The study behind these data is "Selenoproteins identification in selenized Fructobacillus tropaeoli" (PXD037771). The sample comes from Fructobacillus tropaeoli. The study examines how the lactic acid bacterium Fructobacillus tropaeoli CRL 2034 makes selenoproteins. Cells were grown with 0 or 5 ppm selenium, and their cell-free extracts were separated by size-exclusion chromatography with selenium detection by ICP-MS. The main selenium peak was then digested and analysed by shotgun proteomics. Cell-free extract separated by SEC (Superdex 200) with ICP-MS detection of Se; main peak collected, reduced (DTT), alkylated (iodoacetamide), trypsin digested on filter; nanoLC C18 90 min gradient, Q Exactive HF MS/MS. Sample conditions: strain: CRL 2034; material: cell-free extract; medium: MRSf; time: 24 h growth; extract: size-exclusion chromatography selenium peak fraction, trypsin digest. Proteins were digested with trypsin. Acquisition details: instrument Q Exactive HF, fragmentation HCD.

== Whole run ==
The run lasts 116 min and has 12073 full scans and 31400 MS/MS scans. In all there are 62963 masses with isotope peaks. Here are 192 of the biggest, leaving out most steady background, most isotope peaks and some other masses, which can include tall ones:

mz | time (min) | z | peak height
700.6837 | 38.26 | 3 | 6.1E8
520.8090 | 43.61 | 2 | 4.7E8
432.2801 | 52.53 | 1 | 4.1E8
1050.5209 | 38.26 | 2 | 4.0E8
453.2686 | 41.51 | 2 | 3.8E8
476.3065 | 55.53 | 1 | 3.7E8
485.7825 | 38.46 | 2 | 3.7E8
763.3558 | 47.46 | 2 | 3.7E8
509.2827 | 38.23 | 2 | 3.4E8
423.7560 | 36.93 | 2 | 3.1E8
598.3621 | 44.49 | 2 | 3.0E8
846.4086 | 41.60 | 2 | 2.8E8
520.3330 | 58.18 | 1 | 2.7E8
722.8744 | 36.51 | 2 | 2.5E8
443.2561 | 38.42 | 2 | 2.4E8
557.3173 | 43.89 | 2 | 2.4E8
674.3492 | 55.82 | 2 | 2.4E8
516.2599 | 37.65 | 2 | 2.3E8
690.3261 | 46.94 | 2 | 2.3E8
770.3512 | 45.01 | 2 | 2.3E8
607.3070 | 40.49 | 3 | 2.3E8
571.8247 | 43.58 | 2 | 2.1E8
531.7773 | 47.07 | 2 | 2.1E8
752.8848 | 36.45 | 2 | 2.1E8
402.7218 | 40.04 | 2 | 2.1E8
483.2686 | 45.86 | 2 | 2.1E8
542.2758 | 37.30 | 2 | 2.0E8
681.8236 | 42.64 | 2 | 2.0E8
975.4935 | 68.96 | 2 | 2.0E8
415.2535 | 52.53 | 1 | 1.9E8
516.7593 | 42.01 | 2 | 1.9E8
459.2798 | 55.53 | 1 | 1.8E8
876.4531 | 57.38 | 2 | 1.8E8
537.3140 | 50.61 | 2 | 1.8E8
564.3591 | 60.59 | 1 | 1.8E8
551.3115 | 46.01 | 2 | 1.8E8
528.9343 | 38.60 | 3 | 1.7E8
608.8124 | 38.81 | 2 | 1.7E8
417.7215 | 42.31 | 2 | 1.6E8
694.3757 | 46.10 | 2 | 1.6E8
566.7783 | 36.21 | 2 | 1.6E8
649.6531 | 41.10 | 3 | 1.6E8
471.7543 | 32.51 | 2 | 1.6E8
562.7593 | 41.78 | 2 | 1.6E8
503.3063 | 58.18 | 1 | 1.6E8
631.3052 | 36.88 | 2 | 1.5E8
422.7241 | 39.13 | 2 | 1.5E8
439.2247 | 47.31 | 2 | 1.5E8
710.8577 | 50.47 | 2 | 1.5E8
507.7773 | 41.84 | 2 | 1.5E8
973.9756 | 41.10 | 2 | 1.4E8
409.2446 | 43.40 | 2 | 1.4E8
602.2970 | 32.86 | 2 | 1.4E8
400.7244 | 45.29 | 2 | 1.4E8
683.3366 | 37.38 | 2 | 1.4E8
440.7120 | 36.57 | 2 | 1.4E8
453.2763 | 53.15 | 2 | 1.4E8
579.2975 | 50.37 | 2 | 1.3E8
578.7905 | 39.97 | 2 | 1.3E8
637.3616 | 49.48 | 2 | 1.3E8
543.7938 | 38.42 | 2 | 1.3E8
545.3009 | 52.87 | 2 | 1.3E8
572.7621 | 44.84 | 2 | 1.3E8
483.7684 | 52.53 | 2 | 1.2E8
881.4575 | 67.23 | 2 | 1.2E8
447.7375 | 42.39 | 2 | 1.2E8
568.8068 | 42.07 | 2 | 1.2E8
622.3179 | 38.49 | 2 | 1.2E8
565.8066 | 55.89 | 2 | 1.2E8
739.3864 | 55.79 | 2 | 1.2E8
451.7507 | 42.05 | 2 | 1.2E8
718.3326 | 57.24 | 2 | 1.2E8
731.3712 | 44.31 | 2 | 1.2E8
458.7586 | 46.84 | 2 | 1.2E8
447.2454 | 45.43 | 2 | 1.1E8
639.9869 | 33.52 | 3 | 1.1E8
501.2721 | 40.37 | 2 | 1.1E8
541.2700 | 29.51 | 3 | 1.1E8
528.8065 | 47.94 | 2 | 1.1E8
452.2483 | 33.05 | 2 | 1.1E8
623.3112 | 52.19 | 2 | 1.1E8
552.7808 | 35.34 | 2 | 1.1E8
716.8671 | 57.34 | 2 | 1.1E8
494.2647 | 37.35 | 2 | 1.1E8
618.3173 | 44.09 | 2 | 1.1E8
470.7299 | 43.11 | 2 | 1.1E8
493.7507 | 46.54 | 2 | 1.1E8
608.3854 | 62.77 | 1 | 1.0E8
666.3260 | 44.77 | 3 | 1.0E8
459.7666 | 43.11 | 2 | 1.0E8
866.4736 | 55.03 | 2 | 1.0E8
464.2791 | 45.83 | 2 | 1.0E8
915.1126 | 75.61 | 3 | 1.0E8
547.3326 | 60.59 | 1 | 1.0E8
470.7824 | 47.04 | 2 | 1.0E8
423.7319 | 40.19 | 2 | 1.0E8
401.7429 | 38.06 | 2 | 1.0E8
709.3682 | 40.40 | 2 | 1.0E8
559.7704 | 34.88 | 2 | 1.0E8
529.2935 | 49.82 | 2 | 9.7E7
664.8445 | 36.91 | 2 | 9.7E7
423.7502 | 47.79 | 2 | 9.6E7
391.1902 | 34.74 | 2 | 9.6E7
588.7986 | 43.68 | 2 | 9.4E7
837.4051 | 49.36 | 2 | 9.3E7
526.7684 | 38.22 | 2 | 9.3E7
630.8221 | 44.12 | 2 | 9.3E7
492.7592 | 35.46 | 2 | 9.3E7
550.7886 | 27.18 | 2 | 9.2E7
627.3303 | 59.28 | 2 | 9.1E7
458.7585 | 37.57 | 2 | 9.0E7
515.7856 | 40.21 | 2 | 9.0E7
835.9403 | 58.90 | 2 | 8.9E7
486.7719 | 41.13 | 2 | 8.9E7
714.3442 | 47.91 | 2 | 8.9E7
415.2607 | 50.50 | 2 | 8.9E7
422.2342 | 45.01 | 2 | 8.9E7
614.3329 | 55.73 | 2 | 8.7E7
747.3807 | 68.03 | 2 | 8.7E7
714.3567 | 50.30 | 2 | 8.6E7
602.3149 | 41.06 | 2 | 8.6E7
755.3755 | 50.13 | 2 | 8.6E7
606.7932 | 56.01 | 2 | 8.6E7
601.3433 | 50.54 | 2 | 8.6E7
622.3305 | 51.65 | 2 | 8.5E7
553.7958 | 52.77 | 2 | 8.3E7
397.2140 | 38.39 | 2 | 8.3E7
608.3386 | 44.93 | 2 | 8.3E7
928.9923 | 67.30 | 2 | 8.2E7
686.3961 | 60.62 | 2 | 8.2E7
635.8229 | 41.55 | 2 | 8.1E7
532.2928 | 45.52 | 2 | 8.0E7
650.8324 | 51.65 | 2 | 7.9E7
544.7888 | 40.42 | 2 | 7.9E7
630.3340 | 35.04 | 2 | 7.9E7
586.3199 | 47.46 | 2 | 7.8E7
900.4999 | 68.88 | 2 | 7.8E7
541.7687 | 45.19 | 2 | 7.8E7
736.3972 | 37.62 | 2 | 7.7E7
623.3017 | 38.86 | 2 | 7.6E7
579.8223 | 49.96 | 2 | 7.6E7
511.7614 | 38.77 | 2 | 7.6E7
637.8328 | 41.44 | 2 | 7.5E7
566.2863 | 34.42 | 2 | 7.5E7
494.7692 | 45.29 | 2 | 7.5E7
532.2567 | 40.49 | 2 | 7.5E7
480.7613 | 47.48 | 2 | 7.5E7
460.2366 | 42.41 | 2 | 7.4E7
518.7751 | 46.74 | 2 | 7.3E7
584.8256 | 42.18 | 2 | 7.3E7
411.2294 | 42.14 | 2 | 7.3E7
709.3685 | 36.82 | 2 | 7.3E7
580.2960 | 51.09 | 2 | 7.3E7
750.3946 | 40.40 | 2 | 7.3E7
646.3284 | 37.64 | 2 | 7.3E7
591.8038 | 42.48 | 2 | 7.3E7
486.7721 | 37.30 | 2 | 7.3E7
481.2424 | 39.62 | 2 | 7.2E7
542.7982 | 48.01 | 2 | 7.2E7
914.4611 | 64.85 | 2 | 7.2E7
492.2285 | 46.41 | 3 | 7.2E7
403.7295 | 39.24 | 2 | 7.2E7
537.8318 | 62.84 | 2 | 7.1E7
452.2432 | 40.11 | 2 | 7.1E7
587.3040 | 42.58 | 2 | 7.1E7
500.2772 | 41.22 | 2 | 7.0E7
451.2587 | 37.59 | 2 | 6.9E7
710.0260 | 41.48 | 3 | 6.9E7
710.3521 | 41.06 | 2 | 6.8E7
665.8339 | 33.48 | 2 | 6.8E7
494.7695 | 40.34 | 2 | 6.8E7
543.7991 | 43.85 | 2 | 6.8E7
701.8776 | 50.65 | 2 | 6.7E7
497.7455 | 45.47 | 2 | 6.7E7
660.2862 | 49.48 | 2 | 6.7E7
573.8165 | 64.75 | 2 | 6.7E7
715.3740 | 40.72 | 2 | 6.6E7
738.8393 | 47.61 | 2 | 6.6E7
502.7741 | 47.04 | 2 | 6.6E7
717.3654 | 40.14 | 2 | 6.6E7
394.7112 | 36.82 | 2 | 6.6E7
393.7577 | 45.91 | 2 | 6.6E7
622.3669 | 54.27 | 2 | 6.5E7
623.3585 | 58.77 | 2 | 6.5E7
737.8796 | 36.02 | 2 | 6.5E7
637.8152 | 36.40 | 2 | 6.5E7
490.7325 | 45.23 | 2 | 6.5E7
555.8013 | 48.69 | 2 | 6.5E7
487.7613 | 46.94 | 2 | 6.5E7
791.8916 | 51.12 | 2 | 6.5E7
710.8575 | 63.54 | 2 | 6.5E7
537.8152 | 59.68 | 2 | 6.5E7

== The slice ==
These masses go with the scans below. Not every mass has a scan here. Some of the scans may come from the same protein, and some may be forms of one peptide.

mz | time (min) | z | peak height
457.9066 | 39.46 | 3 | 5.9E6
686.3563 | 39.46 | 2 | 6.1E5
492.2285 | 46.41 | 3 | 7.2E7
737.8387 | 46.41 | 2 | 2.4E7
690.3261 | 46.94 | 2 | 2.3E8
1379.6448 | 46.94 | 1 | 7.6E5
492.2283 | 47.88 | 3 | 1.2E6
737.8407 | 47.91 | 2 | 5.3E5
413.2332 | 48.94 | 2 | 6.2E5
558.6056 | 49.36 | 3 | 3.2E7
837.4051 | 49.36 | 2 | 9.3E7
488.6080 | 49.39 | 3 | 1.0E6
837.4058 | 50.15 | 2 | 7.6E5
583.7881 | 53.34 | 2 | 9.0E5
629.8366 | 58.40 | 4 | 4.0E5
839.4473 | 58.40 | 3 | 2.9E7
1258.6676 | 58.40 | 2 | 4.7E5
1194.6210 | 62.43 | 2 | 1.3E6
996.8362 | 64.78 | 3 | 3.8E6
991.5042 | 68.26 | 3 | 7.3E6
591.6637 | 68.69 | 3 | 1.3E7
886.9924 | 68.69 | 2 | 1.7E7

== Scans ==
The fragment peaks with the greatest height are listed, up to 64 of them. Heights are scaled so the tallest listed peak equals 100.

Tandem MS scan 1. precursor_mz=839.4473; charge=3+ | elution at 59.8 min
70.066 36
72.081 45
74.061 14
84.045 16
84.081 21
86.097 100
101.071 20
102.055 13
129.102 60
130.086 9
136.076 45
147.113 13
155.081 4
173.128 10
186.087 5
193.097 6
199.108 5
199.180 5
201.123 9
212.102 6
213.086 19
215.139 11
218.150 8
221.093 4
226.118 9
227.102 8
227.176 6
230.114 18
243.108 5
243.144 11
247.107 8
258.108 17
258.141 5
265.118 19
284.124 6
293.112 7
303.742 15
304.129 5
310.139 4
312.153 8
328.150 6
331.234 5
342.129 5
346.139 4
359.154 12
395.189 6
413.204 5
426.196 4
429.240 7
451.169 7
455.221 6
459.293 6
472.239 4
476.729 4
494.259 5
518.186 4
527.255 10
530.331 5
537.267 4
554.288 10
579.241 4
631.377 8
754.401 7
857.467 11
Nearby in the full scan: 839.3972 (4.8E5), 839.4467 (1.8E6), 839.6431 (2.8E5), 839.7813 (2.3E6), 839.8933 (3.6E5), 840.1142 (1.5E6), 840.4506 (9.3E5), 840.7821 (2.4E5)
Hits:
1. KNPDVTVGYTQELLTPETAQLAK: firm
Explained peaks: imm P = 70.066 | imm V = 72.081 | y1(2+) = 74.061 | imm E-H2O = 84.045 | imm K-NH3 = 84.081 | imm L/I = 86.097 | imm Q = 101.071 | imm E = 102.055 | y1-H2O = 129.102 | y1-NH3 = 130.086 | imm Y = 136.076 | y1 = 147.113 | int. GY-CO = 193.097 | int. TP = 199.108 | int. LL-CO = 199.180 | y2-NH3 = 201.123 | int. NP = 212.102 | int. PD = 213.086 | int. LT = 215.139 | y2 = 218.150 | int. GY = 221.093 | b2-NH3 = 226.118 | int. PE = 227.102 | int. LL = 227.176 | int. TQ = 230.114 | b2 = 243.144 | int. YT-H2O = 247.107 | int. QE = 258.108 | int. YT = 265.118 | int. TPE-H2O = 310.139 | int. PDV = 312.153 | int. TPE = 328.150 | y3 = 331.234 | int. TQE = 359.154 | int. PDVT = 413.204 | int. NPDV = 426.196 | y8(2+) = 429.240 | b4 = 455.221 | y4 = 459.293 | int. TQEL = 472.239 | y5 = 530.331 | b5-NH3 = 537.267 | b5 = 554.288 | y6 = 631.377 | b7 = 754.401 | y8 = 857.467

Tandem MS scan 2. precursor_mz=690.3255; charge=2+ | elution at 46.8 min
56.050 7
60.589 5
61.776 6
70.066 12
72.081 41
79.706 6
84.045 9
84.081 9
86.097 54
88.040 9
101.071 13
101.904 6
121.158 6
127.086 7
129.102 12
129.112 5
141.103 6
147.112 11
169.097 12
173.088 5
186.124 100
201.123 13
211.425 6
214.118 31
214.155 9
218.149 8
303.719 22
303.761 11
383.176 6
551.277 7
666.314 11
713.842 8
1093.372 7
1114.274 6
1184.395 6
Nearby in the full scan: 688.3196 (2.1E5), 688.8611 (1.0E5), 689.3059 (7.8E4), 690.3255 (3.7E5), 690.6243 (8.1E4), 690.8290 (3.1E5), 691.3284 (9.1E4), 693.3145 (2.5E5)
Hits:
1. NVGTDNIDFDAAK: good
Explained peaks: imm V = 72.081 | imm K-NH3 = 84.081 | imm L/I = 86.097 | imm D = 88.040 | y1-H2O = 129.102 | y1 = 147.112 | a2 = 186.124 | y2-NH3 = 201.123 | b2 = 214.118 | y2 = 218.149 | y5 = 551.277 | y6 = 666.314

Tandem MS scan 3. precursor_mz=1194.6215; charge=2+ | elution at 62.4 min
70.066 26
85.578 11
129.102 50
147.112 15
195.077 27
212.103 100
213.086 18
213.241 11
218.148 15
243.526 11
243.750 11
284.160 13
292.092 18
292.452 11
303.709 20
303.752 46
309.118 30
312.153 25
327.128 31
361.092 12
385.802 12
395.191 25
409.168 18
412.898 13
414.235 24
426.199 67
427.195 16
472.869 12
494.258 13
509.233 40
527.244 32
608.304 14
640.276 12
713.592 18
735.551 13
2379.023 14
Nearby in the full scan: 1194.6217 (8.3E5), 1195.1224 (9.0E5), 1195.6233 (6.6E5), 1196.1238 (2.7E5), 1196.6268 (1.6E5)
Compared with scan 1, the neutral mass is about 128.09 Da lighter. Recurring here: that scan's y1 and y2. Shifted by that mass: that scan's b4 to 327.128 (b3 here), b5 to 426.199 (b4 here).
Hits:
1. NPDVTVGYTQELLTPETAQLAK: good
Explained peaks: imm P = 70.066 | y1-H2O = 129.102 | y1 = 147.112 | b2-NH3 = 195.077 | b2 = 212.103 | int. PD = 213.086 | y2 = 218.148 | b3-H2O = 309.118 | int. PDV = 312.153 | b3 = 327.128 | b4-NH3 = 409.168 | int. TAQL = 414.235 | b4 = 426.199 | b5-H2O = 509.233 | b5 = 527.244 | b6-H2O = 608.304

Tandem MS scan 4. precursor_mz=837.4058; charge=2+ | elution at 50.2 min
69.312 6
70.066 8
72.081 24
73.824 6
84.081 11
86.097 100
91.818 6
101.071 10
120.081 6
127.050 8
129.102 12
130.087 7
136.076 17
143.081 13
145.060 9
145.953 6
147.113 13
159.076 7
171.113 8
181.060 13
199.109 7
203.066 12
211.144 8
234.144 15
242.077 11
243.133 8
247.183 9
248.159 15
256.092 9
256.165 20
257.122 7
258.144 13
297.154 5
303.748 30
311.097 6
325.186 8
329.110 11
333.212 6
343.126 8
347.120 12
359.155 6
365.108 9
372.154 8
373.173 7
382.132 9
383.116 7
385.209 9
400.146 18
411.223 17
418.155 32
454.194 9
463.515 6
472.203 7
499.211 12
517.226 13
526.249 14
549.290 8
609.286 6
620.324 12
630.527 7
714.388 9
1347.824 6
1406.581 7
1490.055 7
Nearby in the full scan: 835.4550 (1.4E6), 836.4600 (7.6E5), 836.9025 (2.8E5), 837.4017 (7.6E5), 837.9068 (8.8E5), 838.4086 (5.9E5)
Hits:
1. GSDSAVVYQQLDYTK: firm
Explained peaks: imm V = 72.081 | imm K-NH3 = 84.081 | imm L/I = 86.097 | imm Q = 101.071 | b2-H2O = 127.050 | y1-H2O = 129.102 | y1-NH3 = 130.087 | imm Y = 136.076 | b2 = 145.060 | y1 = 147.113 | int. SA = 159.076 | int. AV = 171.113 | int. SD = 203.066 | b3-H2O = 242.077 | y2 = 248.159 | int. QQ = 257.122 | int. SAV = 258.144 | b4-H2O = 329.110 | b4 = 347.120 | int. DSAV = 373.173 | b5-H2O = 400.146 | y3 = 411.223 | b5 = 418.155 | b6-H2O = 499.211 | b6 = 517.226 | y4 = 526.249

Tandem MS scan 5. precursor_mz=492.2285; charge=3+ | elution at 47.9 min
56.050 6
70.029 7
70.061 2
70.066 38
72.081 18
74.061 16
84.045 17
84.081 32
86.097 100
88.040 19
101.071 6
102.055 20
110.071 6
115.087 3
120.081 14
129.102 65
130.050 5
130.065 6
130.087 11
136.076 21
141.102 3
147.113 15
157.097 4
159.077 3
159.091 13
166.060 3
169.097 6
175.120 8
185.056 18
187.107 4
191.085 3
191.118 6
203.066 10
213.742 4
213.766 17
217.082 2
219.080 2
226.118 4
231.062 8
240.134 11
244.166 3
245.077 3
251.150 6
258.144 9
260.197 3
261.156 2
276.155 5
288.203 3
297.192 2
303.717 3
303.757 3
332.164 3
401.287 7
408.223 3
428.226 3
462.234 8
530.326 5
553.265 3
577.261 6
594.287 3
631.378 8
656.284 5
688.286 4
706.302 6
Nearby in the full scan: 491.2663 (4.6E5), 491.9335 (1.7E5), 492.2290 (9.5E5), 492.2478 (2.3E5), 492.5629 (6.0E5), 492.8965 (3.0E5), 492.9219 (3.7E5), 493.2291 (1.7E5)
Hits:
1. DDEKPALEDWEK: firm
Explained peaks: imm P = 70.066 | y1(2+) = 74.061 | imm E-H2O = 84.045 | imm K-NH3 = 84.081 | imm L/I = 86.097 | a1 = 88.040 | imm E = 102.055 | y1-H2O = 129.102 | y1-NH3 = 130.087 | int. PA-CO = 141.102 | y1 = 147.113 | imm W = 159.091 | int. PA = 169.097 | a2 = 203.066 | int. DE-CO = 217.082 | b2 = 231.062 | int. DE = 245.077 | y2-H2O = 258.144 | y2 = 276.155 | int. KPA = 297.192 | y3 = 462.234 | y4 = 577.261 | b6 = 656.284 | y5-H2O = 688.286 | y5 = 706.302

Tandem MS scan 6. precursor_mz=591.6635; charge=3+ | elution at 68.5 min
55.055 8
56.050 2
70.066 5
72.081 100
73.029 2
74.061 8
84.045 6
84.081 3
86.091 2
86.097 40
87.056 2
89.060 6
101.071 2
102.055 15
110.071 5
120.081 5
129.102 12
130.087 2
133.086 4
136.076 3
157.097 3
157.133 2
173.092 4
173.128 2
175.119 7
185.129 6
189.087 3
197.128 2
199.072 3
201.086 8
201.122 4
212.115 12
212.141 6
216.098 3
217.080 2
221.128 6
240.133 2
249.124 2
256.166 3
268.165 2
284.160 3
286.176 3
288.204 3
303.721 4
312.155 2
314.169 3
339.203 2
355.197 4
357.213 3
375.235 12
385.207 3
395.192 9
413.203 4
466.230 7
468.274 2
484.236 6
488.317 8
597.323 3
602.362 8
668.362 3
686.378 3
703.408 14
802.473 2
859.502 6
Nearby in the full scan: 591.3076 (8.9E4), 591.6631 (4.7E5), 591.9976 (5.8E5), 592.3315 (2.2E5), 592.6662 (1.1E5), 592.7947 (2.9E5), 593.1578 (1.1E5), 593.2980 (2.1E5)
Hits:
1. ESLTALAEVGVTNLSLR: firm
Explained peaks: imm V = 72.081 | imm T = 74.061 | imm E-H2O = 84.045 | imm L/I = 86.097 | imm N = 87.056 | a1 = 102.055 | int. VG-CO = 129.102 | int. VG = 157.097 | int. AL-CO = 157.133 | int. TA = 173.092 | int. SL-CO = 173.128 | y1 = 175.119 | int. AL = 185.129 | a2 = 189.087 | b2-H2O = 199.072 | int. AE = 201.086 | int. SL = 201.122 | int. TN = 216.098 | b2 = 217.080 | int. ALA = 256.166 | int. LTA-H2O = 268.165 | int. LTA = 286.176 | y2 = 288.204 | b3-H2O = 312.155 | int. LAE = 314.169 | int. TALA = 357.213 | y3 = 375.235 | int. ALAE = 385.207 | b4-H2O = 413.203 | b5-H2O = 484.236 | y4 = 488.317 | b6-H2O = 597.323 | y5 = 602.362 | b7-H2O = 668.362 | b7 = 686.378 | y6 = 703.408 | y7 = 802.473 | y8 = 859.502

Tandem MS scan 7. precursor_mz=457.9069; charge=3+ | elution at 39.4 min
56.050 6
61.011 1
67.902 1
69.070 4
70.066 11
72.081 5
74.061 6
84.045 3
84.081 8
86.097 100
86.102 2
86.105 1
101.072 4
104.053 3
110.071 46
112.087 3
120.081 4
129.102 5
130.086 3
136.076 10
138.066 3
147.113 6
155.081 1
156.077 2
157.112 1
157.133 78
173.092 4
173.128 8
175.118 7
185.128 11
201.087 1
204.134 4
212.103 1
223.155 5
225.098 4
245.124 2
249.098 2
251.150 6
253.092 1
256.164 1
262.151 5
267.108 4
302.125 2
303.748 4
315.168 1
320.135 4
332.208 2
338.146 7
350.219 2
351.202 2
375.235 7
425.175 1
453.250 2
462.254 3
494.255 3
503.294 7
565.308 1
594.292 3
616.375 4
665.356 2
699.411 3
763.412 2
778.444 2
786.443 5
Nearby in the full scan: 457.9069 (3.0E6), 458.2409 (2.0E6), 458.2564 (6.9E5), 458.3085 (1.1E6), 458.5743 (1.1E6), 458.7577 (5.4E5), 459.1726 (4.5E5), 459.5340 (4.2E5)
Hits:
1. AIAEHSM[Oxidation]IQLSR: firm
Explained peaks: imm E-H2O = 84.045 | imm L/I = 86.097 | imm Q = 101.072 | imm M = 104.053 | imm H = 110.071 | imm R-NH3 = 112.087 | a2 = 157.133 | int. AE-CO = 173.092 | y1 = 175.118 | b2 = 185.128 | int. AE = 201.087 | int. HS = 225.098 | y2-NH3 = 245.124 | int. EH-H2O = 249.098 | b3 = 256.164 | y2 = 262.151 | int. EH = 267.108 | int. AEH-H2O = 320.135 | int. AEH = 338.146 | y3 = 375.235 | int. AEHS = 425.175 | y8-CH4SO(2+) = 462.254 | y8(2+) = 494.255 | y4 = 503.294 | y10(2+) = 594.292 | y5 = 616.375 | y6-CH4SO = 699.411 | y6 = 763.412 | y7-CH4SO = 786.443

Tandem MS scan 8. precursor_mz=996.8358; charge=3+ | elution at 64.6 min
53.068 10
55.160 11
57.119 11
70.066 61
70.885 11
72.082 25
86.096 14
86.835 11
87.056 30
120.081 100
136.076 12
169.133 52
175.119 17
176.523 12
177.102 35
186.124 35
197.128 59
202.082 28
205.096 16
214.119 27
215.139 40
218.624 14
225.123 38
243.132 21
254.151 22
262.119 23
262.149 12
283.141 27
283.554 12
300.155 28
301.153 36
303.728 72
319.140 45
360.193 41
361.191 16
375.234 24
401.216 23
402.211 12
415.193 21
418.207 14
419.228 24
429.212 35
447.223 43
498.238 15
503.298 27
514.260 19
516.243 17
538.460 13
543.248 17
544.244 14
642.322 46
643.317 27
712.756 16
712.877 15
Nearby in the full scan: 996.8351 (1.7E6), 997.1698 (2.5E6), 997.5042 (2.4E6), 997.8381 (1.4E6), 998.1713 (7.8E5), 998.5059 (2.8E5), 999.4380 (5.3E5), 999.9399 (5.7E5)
Relative to scan 7, this peptide measures about 1616.79 Da heavier. The peaks in common include that scan's y1, y2, y3 and y4.
Hits:
1. ELGFNVSNVPVYSPNAIAEHSM[Oxidation]IQLSR: good
Explained peaks: imm P = 70.066 | imm V = 72.082 | imm L/I = 86.096 | imm N = 87.056 | imm F = 120.081 | imm Y = 136.076 | int. VP-CO = 169.133 | y1 = 175.119 | int. GF-CO = 177.102 | int. NV-CO = 186.124 | int. VP = 197.128 | int. SN = 202.082 | int. GF = 205.096 | int. NV = 214.119 | a2 = 215.139 | b2-H2O = 225.123 | b2 = 243.132 | int. FN = 262.119 | y2 = 262.149 | int. PNA = 283.141 | b3 = 300.155 | int. NVS = 301.153 | int. GFN = 319.140 | int. PVY = 360.193 | y3 = 375.234 | int. NVSN = 415.193 | int. GFNV = 418.207 | a4 = 419.228 | b4-H2O = 429.212 | b4 = 447.223 | y4 = 503.298 | b5-H2O = 543.248 | b5-NH3 = 544.244 | b6-H2O = 642.322 | b6-NH3 = 643.317

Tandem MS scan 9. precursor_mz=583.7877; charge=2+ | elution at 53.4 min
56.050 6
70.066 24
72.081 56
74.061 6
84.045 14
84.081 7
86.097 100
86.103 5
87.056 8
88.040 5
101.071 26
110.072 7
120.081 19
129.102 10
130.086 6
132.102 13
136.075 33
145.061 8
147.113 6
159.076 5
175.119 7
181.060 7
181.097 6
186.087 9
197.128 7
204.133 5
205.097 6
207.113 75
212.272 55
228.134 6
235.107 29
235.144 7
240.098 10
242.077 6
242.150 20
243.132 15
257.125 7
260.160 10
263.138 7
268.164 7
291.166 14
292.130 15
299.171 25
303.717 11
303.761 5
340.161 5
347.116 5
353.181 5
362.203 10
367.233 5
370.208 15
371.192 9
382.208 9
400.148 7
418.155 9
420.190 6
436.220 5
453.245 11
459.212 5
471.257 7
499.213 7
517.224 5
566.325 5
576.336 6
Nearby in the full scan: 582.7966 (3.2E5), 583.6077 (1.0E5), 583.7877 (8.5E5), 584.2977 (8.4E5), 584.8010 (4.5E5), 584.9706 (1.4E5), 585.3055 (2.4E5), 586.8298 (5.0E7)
Compared with scan 4, the neutral mass is about 507.24 Da lighter. Recurring here: that scan's b2, b4, b5 and b6.
Hits:
1. GSDSAVVYQQL: good
Explained peaks: imm V = 72.081 | imm Q-NH3 = 84.045 | imm L/I = 86.097 | imm D = 88.040 | imm Q = 101.071 | y1 = 132.102 | imm Y = 136.075 | b2 = 145.061 | b3-H2O = 242.077 | y2-H2O = 242.150 | y2-NH3 = 243.132 | y2 = 260.160 | b4 = 347.116 | y3-H2O = 370.208 | y3-NH3 = 371.192 | b5-H2O = 400.148 | b5 = 418.155 | int. YQQ = 420.190 | b6-H2O = 499.213 | b6 = 517.224

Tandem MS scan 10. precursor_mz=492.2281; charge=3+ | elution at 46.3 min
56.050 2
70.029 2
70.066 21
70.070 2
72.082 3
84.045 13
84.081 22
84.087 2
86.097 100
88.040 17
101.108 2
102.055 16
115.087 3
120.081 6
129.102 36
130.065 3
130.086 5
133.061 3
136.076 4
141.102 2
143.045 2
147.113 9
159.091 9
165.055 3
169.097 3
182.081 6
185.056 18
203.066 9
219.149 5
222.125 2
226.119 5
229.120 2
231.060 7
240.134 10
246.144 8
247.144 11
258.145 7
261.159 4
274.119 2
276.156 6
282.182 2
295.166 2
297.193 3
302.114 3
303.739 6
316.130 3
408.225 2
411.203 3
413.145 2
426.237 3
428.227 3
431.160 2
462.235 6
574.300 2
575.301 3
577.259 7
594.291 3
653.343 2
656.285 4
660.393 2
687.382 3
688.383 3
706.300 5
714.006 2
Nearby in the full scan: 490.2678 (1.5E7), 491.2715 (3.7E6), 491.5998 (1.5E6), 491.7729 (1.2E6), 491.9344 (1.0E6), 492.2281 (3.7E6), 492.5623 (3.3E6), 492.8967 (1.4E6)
Same precursor as scan 5, but 2 min earlier. Shared peaks include scan 5's b2, b6, y1, y2, y3, y4 and y5.
Hits:
1. DDEKPALEDWEK: firm
Explained peaks: imm P = 70.066 | imm E-H2O = 84.045 | imm K-NH3 = 84.081 | imm L/I = 86.097 | a1 = 88.040 | imm K = 101.108 | imm E = 102.055 | y1-H2O = 129.102 | y1-NH3 = 130.086 | int. PA-CO = 141.102 | y1 = 147.113 | imm W = 159.091 | int. PA = 169.097 | a2 = 203.066 | b2 = 231.060 | y2-H2O = 258.145 | int. DW-CO = 274.119 | y2 = 276.156 | int. PAL = 282.182 | int. KPA = 297.193 | int. DW = 302.114 | int. WE = 316.130 | int. EKPA = 426.237 | y3 = 462.235 | y4 = 577.259 | b6 = 656.285 | y5 = 706.300

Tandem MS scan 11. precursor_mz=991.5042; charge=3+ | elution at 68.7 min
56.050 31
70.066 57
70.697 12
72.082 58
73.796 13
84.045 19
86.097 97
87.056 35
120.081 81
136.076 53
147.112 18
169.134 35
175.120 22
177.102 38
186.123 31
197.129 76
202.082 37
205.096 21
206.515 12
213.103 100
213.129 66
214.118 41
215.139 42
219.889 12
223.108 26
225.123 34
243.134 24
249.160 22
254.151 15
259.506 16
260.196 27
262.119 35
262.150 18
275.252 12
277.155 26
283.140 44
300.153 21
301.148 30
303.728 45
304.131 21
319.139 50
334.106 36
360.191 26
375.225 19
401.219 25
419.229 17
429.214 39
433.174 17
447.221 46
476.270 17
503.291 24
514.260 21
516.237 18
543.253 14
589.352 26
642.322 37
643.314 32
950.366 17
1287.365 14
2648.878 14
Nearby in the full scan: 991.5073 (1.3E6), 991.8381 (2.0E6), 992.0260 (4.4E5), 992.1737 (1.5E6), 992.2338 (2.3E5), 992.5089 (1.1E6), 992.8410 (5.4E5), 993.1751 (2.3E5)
Compared with scan 8, the neutral mass is about 15.99 Da lighter. Recurring here: that scan's b2, b3, b4, y1, y2 and y4.
Hits:
1. ELGFNVSNVPVYSPNAIAEHSMIQLSR: tentative
Explained peaks: imm P = 70.066 | imm V = 72.082 | imm E-H2O = 84.045 | imm L/I = 86.097 | imm N = 87.056 | imm F = 120.081 | imm Y = 136.076 | y1 = 175.120 | a2 = 215.139 | b2-H2O = 225.123 | b2 = 243.134 | y2 = 262.150 | int. PNA = 283.140 | b3 = 300.153 | int. NVS = 301.148 | int. GFN = 319.139 | int. PVY = 360.191 | a4 = 419.229 | b4-H2O = 429.214 | b4 = 447.221 | y4 = 503.291 | b5-H2O = 543.253 | b6-H2O = 642.322 | b6-NH3 = 643.314

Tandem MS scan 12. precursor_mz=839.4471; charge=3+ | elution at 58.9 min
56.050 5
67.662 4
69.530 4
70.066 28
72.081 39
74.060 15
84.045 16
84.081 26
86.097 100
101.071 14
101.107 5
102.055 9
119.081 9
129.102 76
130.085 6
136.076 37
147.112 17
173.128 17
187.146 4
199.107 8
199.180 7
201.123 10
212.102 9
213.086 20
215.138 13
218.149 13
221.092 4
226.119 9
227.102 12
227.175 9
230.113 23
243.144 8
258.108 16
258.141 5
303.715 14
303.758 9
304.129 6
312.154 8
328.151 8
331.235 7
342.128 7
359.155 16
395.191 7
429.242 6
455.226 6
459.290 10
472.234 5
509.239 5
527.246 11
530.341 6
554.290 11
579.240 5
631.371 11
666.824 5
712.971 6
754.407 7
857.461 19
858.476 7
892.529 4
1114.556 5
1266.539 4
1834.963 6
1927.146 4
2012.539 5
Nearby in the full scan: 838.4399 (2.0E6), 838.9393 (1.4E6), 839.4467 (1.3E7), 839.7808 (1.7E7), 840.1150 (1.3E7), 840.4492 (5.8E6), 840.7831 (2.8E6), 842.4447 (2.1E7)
The same precursor as scan 1. Shared peaks include scan 1's y1, y1(2+), y2, y3, y4, y6, y8 and y8(2+).
Hits:
1. KNPDVTVGYTQELLTPETAQLAK: firm
Explained peaks: imm P = 70.066 | imm V = 72.081 | y1(2+) = 74.060 | imm E-H2O = 84.045 | imm K-NH3 = 84.081 | imm L/I = 86.097 | imm Q = 101.071 | a1 = 101.107 | imm E = 102.055 | y1-H2O = 129.102 | y1-NH3 = 130.085 | imm Y = 136.076 | y1 = 147.112 | int. TP = 199.107 | int. LL-CO = 199.180 | y2-NH3 = 201.123 | int. NP = 212.102 | int. PD = 213.086 | int. LT = 215.138 | y2 = 218.149 | int. GY = 221.092 | b2-NH3 = 226.119 | int. PE = 227.102 | int. LL = 227.175 | int. TQ = 230.113 | b2 = 243.144 | int. QE = 258.108 | int. PDV = 312.154 | int. TPE = 328.151 | y3 = 331.235 | int. TQE = 359.155 | y8(2+) = 429.242 | b4 = 455.226 | y4 = 459.290 | int. PETAQ = 527.246 | b5 = 554.290 | y6 = 631.371 | b12(2+) = 666.824 | b7 = 754.407 | y8 = 857.461

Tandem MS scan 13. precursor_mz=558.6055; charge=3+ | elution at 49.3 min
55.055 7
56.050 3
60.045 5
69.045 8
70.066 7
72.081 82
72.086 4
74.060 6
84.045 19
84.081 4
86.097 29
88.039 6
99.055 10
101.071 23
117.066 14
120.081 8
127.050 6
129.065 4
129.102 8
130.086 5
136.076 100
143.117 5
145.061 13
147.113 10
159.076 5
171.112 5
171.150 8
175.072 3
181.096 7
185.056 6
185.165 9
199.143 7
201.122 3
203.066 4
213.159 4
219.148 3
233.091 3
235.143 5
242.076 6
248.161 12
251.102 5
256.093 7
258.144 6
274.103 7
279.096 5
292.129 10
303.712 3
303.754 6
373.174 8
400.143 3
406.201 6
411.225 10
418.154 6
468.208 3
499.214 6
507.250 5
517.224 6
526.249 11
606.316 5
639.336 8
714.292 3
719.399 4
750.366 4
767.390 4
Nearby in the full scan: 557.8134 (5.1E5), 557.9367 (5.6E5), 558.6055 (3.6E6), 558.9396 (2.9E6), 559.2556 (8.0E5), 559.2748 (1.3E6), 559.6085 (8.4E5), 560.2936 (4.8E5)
The same neutral mass as scan 4, in a different charge state. The peaks in common include scan 4's b2, b5, b6, y1, y2, y3 and y4.
Hits:
1. GSDSAVVYQQLDYTK: firm
Explained peaks: imm S = 60.045 | imm V = 72.081 | y1(2+) = 74.060 | imm Q-NH3 = 84.045 | imm K-NH3 = 84.081 | imm L/I = 86.097 | imm D = 88.039 | imm Q = 101.071 | a2 = 117.066 | b2-H2O = 127.050 | y1-H2O = 129.102 | y1-NH3 = 130.086 | imm Y = 136.076 | int. AV-CO = 143.117 | b2 = 145.061 | y1 = 147.113 | int. SA = 159.076 | int. AV = 171.112 | int. VV-CO = 171.150 | int. SD-CO = 175.072 | int. SD-H2O = 185.056 | int. VV = 199.143 | int. SD = 203.066 | b3-H2O = 242.076 | y2 = 248.161 | int. DY-CO = 251.102 | int. DSA-H2O = 256.093 | int. SAV = 258.144 | int. DSA = 274.103 | int. DY = 279.096 | int. YQ = 292.129 | int. DSAV = 373.174 | b5-H2O = 400.143 | y3 = 411.225 | b5 = 418.154 | b6-H2O = 499.214 | b6 = 517.224 | y4 = 526.249 | y5 = 639.336 | y6-NH3 = 750.366 | y6 = 767.390

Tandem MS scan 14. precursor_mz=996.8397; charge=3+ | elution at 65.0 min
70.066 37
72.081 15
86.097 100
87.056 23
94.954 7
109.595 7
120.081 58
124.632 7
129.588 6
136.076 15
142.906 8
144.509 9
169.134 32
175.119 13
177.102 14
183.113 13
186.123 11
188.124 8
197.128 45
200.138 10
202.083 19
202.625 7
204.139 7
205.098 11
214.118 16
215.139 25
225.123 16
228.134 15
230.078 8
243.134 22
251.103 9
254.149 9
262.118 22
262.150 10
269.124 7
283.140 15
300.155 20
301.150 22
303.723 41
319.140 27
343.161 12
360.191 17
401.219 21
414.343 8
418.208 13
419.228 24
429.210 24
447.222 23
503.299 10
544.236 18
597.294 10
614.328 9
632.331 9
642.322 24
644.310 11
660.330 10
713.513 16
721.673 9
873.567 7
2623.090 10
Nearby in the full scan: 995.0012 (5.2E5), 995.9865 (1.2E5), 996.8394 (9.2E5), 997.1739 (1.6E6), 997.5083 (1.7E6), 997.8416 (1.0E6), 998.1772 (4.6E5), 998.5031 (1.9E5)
The same precursor as scan 8 and at about the same time. Recurring here: scan 8's b2, b3, b4, y1, y2 and y4.
Hits:
1. ELGFNVSNVPVYSPNAIAEHSM[Oxidation]IQLSR: good
Explained peaks: imm P = 70.066 | imm V = 72.081 | imm L/I = 86.097 | imm N = 87.056 | imm F = 120.081 | imm Y = 136.076 | int. VP-CO = 169.134 | y1 = 175.119 | int. GF-CO = 177.102 | int. NV-CO = 186.123 | y3(2+) = 188.124 | int. VP = 197.128 | int. SN = 202.083 | int. GF = 205.098 | int. NV = 214.118 | a2 = 215.139 | b2-H2O = 225.123 | b2 = 243.134 | int. YS = 251.103 | int. FN = 262.118 | y2 = 262.150 | int. PNA = 283.140 | b3 = 300.155 | int. NVS = 301.150 | int. GFN = 319.140 | int. PVY = 360.191 | int. GFNV = 418.208 | a4 = 419.228 | b4-H2O = 429.210 | b4 = 447.222 | y4 = 503.299 | b5-NH3 = 544.236 | b6-H2O = 642.322 | b6 = 660.330

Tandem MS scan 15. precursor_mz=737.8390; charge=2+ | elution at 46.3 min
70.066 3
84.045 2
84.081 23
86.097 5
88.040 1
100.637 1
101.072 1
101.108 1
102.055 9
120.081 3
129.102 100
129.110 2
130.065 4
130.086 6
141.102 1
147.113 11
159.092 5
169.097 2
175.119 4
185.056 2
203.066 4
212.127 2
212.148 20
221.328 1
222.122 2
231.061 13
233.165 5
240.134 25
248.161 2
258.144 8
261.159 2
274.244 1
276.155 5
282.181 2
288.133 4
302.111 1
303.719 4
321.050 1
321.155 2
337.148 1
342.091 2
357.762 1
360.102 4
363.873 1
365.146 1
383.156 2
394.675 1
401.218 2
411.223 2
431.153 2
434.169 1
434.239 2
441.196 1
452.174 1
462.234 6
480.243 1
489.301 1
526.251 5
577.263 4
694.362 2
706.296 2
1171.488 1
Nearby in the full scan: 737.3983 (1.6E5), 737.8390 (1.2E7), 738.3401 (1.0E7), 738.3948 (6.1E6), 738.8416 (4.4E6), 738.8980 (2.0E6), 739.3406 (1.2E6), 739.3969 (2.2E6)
The same neutral mass as scan 5, in a different charge state, but 2 min earlier. The peaks in common include that scan's b2, y1, y2, y3, y4 and y5.
Hits:
1. DDEKPALEDWEK: firm
Explained peaks: imm P = 70.066 | imm E-H2O = 84.045 | imm K-NH3 = 84.081 | imm L/I = 86.097 | a1 = 88.040 | imm K = 101.108 | imm E = 102.055 | y1-H2O = 129.102 | y1-NH3 = 130.086 | y1 = 147.113 | imm W = 159.092 | a2 = 203.066 | b2 = 231.061 | y2-H2O = 258.144 | y2 = 276.155 | int. PAL = 282.181 | b3-H2O = 342.091 | b3 = 360.102 | int. PALE = 411.223 | int. EDW = 431.153 | b8-NH3(2+) = 441.196 | y3 = 462.234 | int. PALED = 526.251 | y4 = 577.263 | y5 = 706.296

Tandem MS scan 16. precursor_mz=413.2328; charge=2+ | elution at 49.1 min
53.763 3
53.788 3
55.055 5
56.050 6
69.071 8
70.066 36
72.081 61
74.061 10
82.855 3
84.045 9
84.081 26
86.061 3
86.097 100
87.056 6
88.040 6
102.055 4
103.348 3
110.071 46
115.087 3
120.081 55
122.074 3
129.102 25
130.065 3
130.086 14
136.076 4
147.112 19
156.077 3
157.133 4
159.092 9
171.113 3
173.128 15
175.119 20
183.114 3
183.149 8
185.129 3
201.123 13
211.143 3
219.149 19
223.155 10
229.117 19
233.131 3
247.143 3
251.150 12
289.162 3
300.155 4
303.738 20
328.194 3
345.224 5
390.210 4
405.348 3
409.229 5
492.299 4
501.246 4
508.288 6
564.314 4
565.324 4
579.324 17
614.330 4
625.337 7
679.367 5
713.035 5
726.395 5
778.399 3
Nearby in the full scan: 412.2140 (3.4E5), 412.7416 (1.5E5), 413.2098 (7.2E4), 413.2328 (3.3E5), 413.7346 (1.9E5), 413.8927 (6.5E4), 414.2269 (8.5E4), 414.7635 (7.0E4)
Hits:
1. VFAYGIR: fair
Explained peaks: imm V = 72.081 | imm L/I = 86.097 | imm F = 120.081 | imm Y = 136.076 | int. GI = 171.113 | y1 = 175.119 | a2 = 219.149 | b2 = 247.143 | y3-NH3 = 328.194 | y3 = 345.224 | y4 = 508.288 | y5 = 579.324 | y6 = 726.395

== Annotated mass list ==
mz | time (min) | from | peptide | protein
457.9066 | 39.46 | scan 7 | AIAEHSM[Oxidation]IQLSR | D-lactate dehydrogenase (A0A3F3HFV6)
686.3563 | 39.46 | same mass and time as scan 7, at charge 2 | AIAEHSM[Oxidation]IQLSR | D-lactate dehydrogenase (A0A3F3HFV6)
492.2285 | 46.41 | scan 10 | DDEKPALEDWEK | D-lactate dehydrogenase (A0A3F3HFV6)
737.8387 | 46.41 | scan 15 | DDEKPALEDWEK | D-lactate dehydrogenase (A0A3F3HFV6)
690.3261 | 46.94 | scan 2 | NVGTDNIDFDAAK | D-lactate dehydrogenase (A0A3F3HFV6)
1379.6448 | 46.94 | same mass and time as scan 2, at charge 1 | NVGTDNIDFDAAK | D-lactate dehydrogenase (A0A3F3HFV6)
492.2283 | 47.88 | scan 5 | DDEKPALEDWEK | D-lactate dehydrogenase (A0A3F3HFV6)
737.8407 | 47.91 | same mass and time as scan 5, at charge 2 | DDEKPALEDWEK | D-lactate dehydrogenase (A0A3F3HFV6)
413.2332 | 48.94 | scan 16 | VFAYGIR (uncertain) | a variant or close relative of D-lactate dehydrogenase (A0A3F3HFV6), if the peptide is right
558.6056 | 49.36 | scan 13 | GSDSAVVYQQLDYTK | D-lactate dehydrogenase (A0A3F3HFV6)
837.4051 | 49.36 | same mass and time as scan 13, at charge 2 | GSDSAVVYQQLDYTK | D-lactate dehydrogenase (A0A3F3HFV6)
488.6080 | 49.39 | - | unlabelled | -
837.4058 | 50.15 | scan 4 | GSDSAVVYQQLDYTK | D-lactate dehydrogenase (A0A3F3HFV6)
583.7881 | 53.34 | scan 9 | GSDSAVVYQQL | D-lactate dehydrogenase (A0A3F3HFV6)
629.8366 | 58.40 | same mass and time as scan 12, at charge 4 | KNPDVTVGYTQELLTPETAQLAK | D-lactate dehydrogenase (A0A3F3HFV6)
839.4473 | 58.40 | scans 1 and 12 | KNPDVTVGYTQELLTPETAQLAK | D-lactate dehydrogenase (A0A3F3HFV6)
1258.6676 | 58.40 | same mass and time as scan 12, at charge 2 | KNPDVTVGYTQELLTPETAQLAK | D-lactate dehydrogenase (A0A3F3HFV6)
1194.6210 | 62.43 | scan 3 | NPDVTVGYTQELLTPETAQLAK | D-lactate dehydrogenase (A0A3F3HFV6)
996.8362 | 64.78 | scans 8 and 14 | ELGFNVSNVPVYSPNAIAEHSM[Oxidation]IQLSR | D-lactate dehydrogenase (A0A3F3HFV6)
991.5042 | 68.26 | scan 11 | ELGFNVSNVPVYSPNAIAEHSMIQLSR (uncertain) | D-lactate dehydrogenase (A0A3F3HFV6), if the peptide is right
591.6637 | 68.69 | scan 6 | ESLTALAEVGVTNLSLR | D-lactate dehydrogenase (A0A3F3HFV6)
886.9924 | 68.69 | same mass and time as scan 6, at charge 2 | ESLTALAEVGVTNLSLR | D-lactate dehydrogenase (A0A3F3HFV6)

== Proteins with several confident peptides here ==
- Scans 1, 2, 3, 4, 5, 6, 7, 8, 9, 10, 12, 13, 14 and 15: 9 peptides of D-lactate dehydrogenase (FTRO_0060350, A0A3F3HFV6). These scans cover residues 10-116 of its 331 residues. Scans 11 and 16 may belong here too.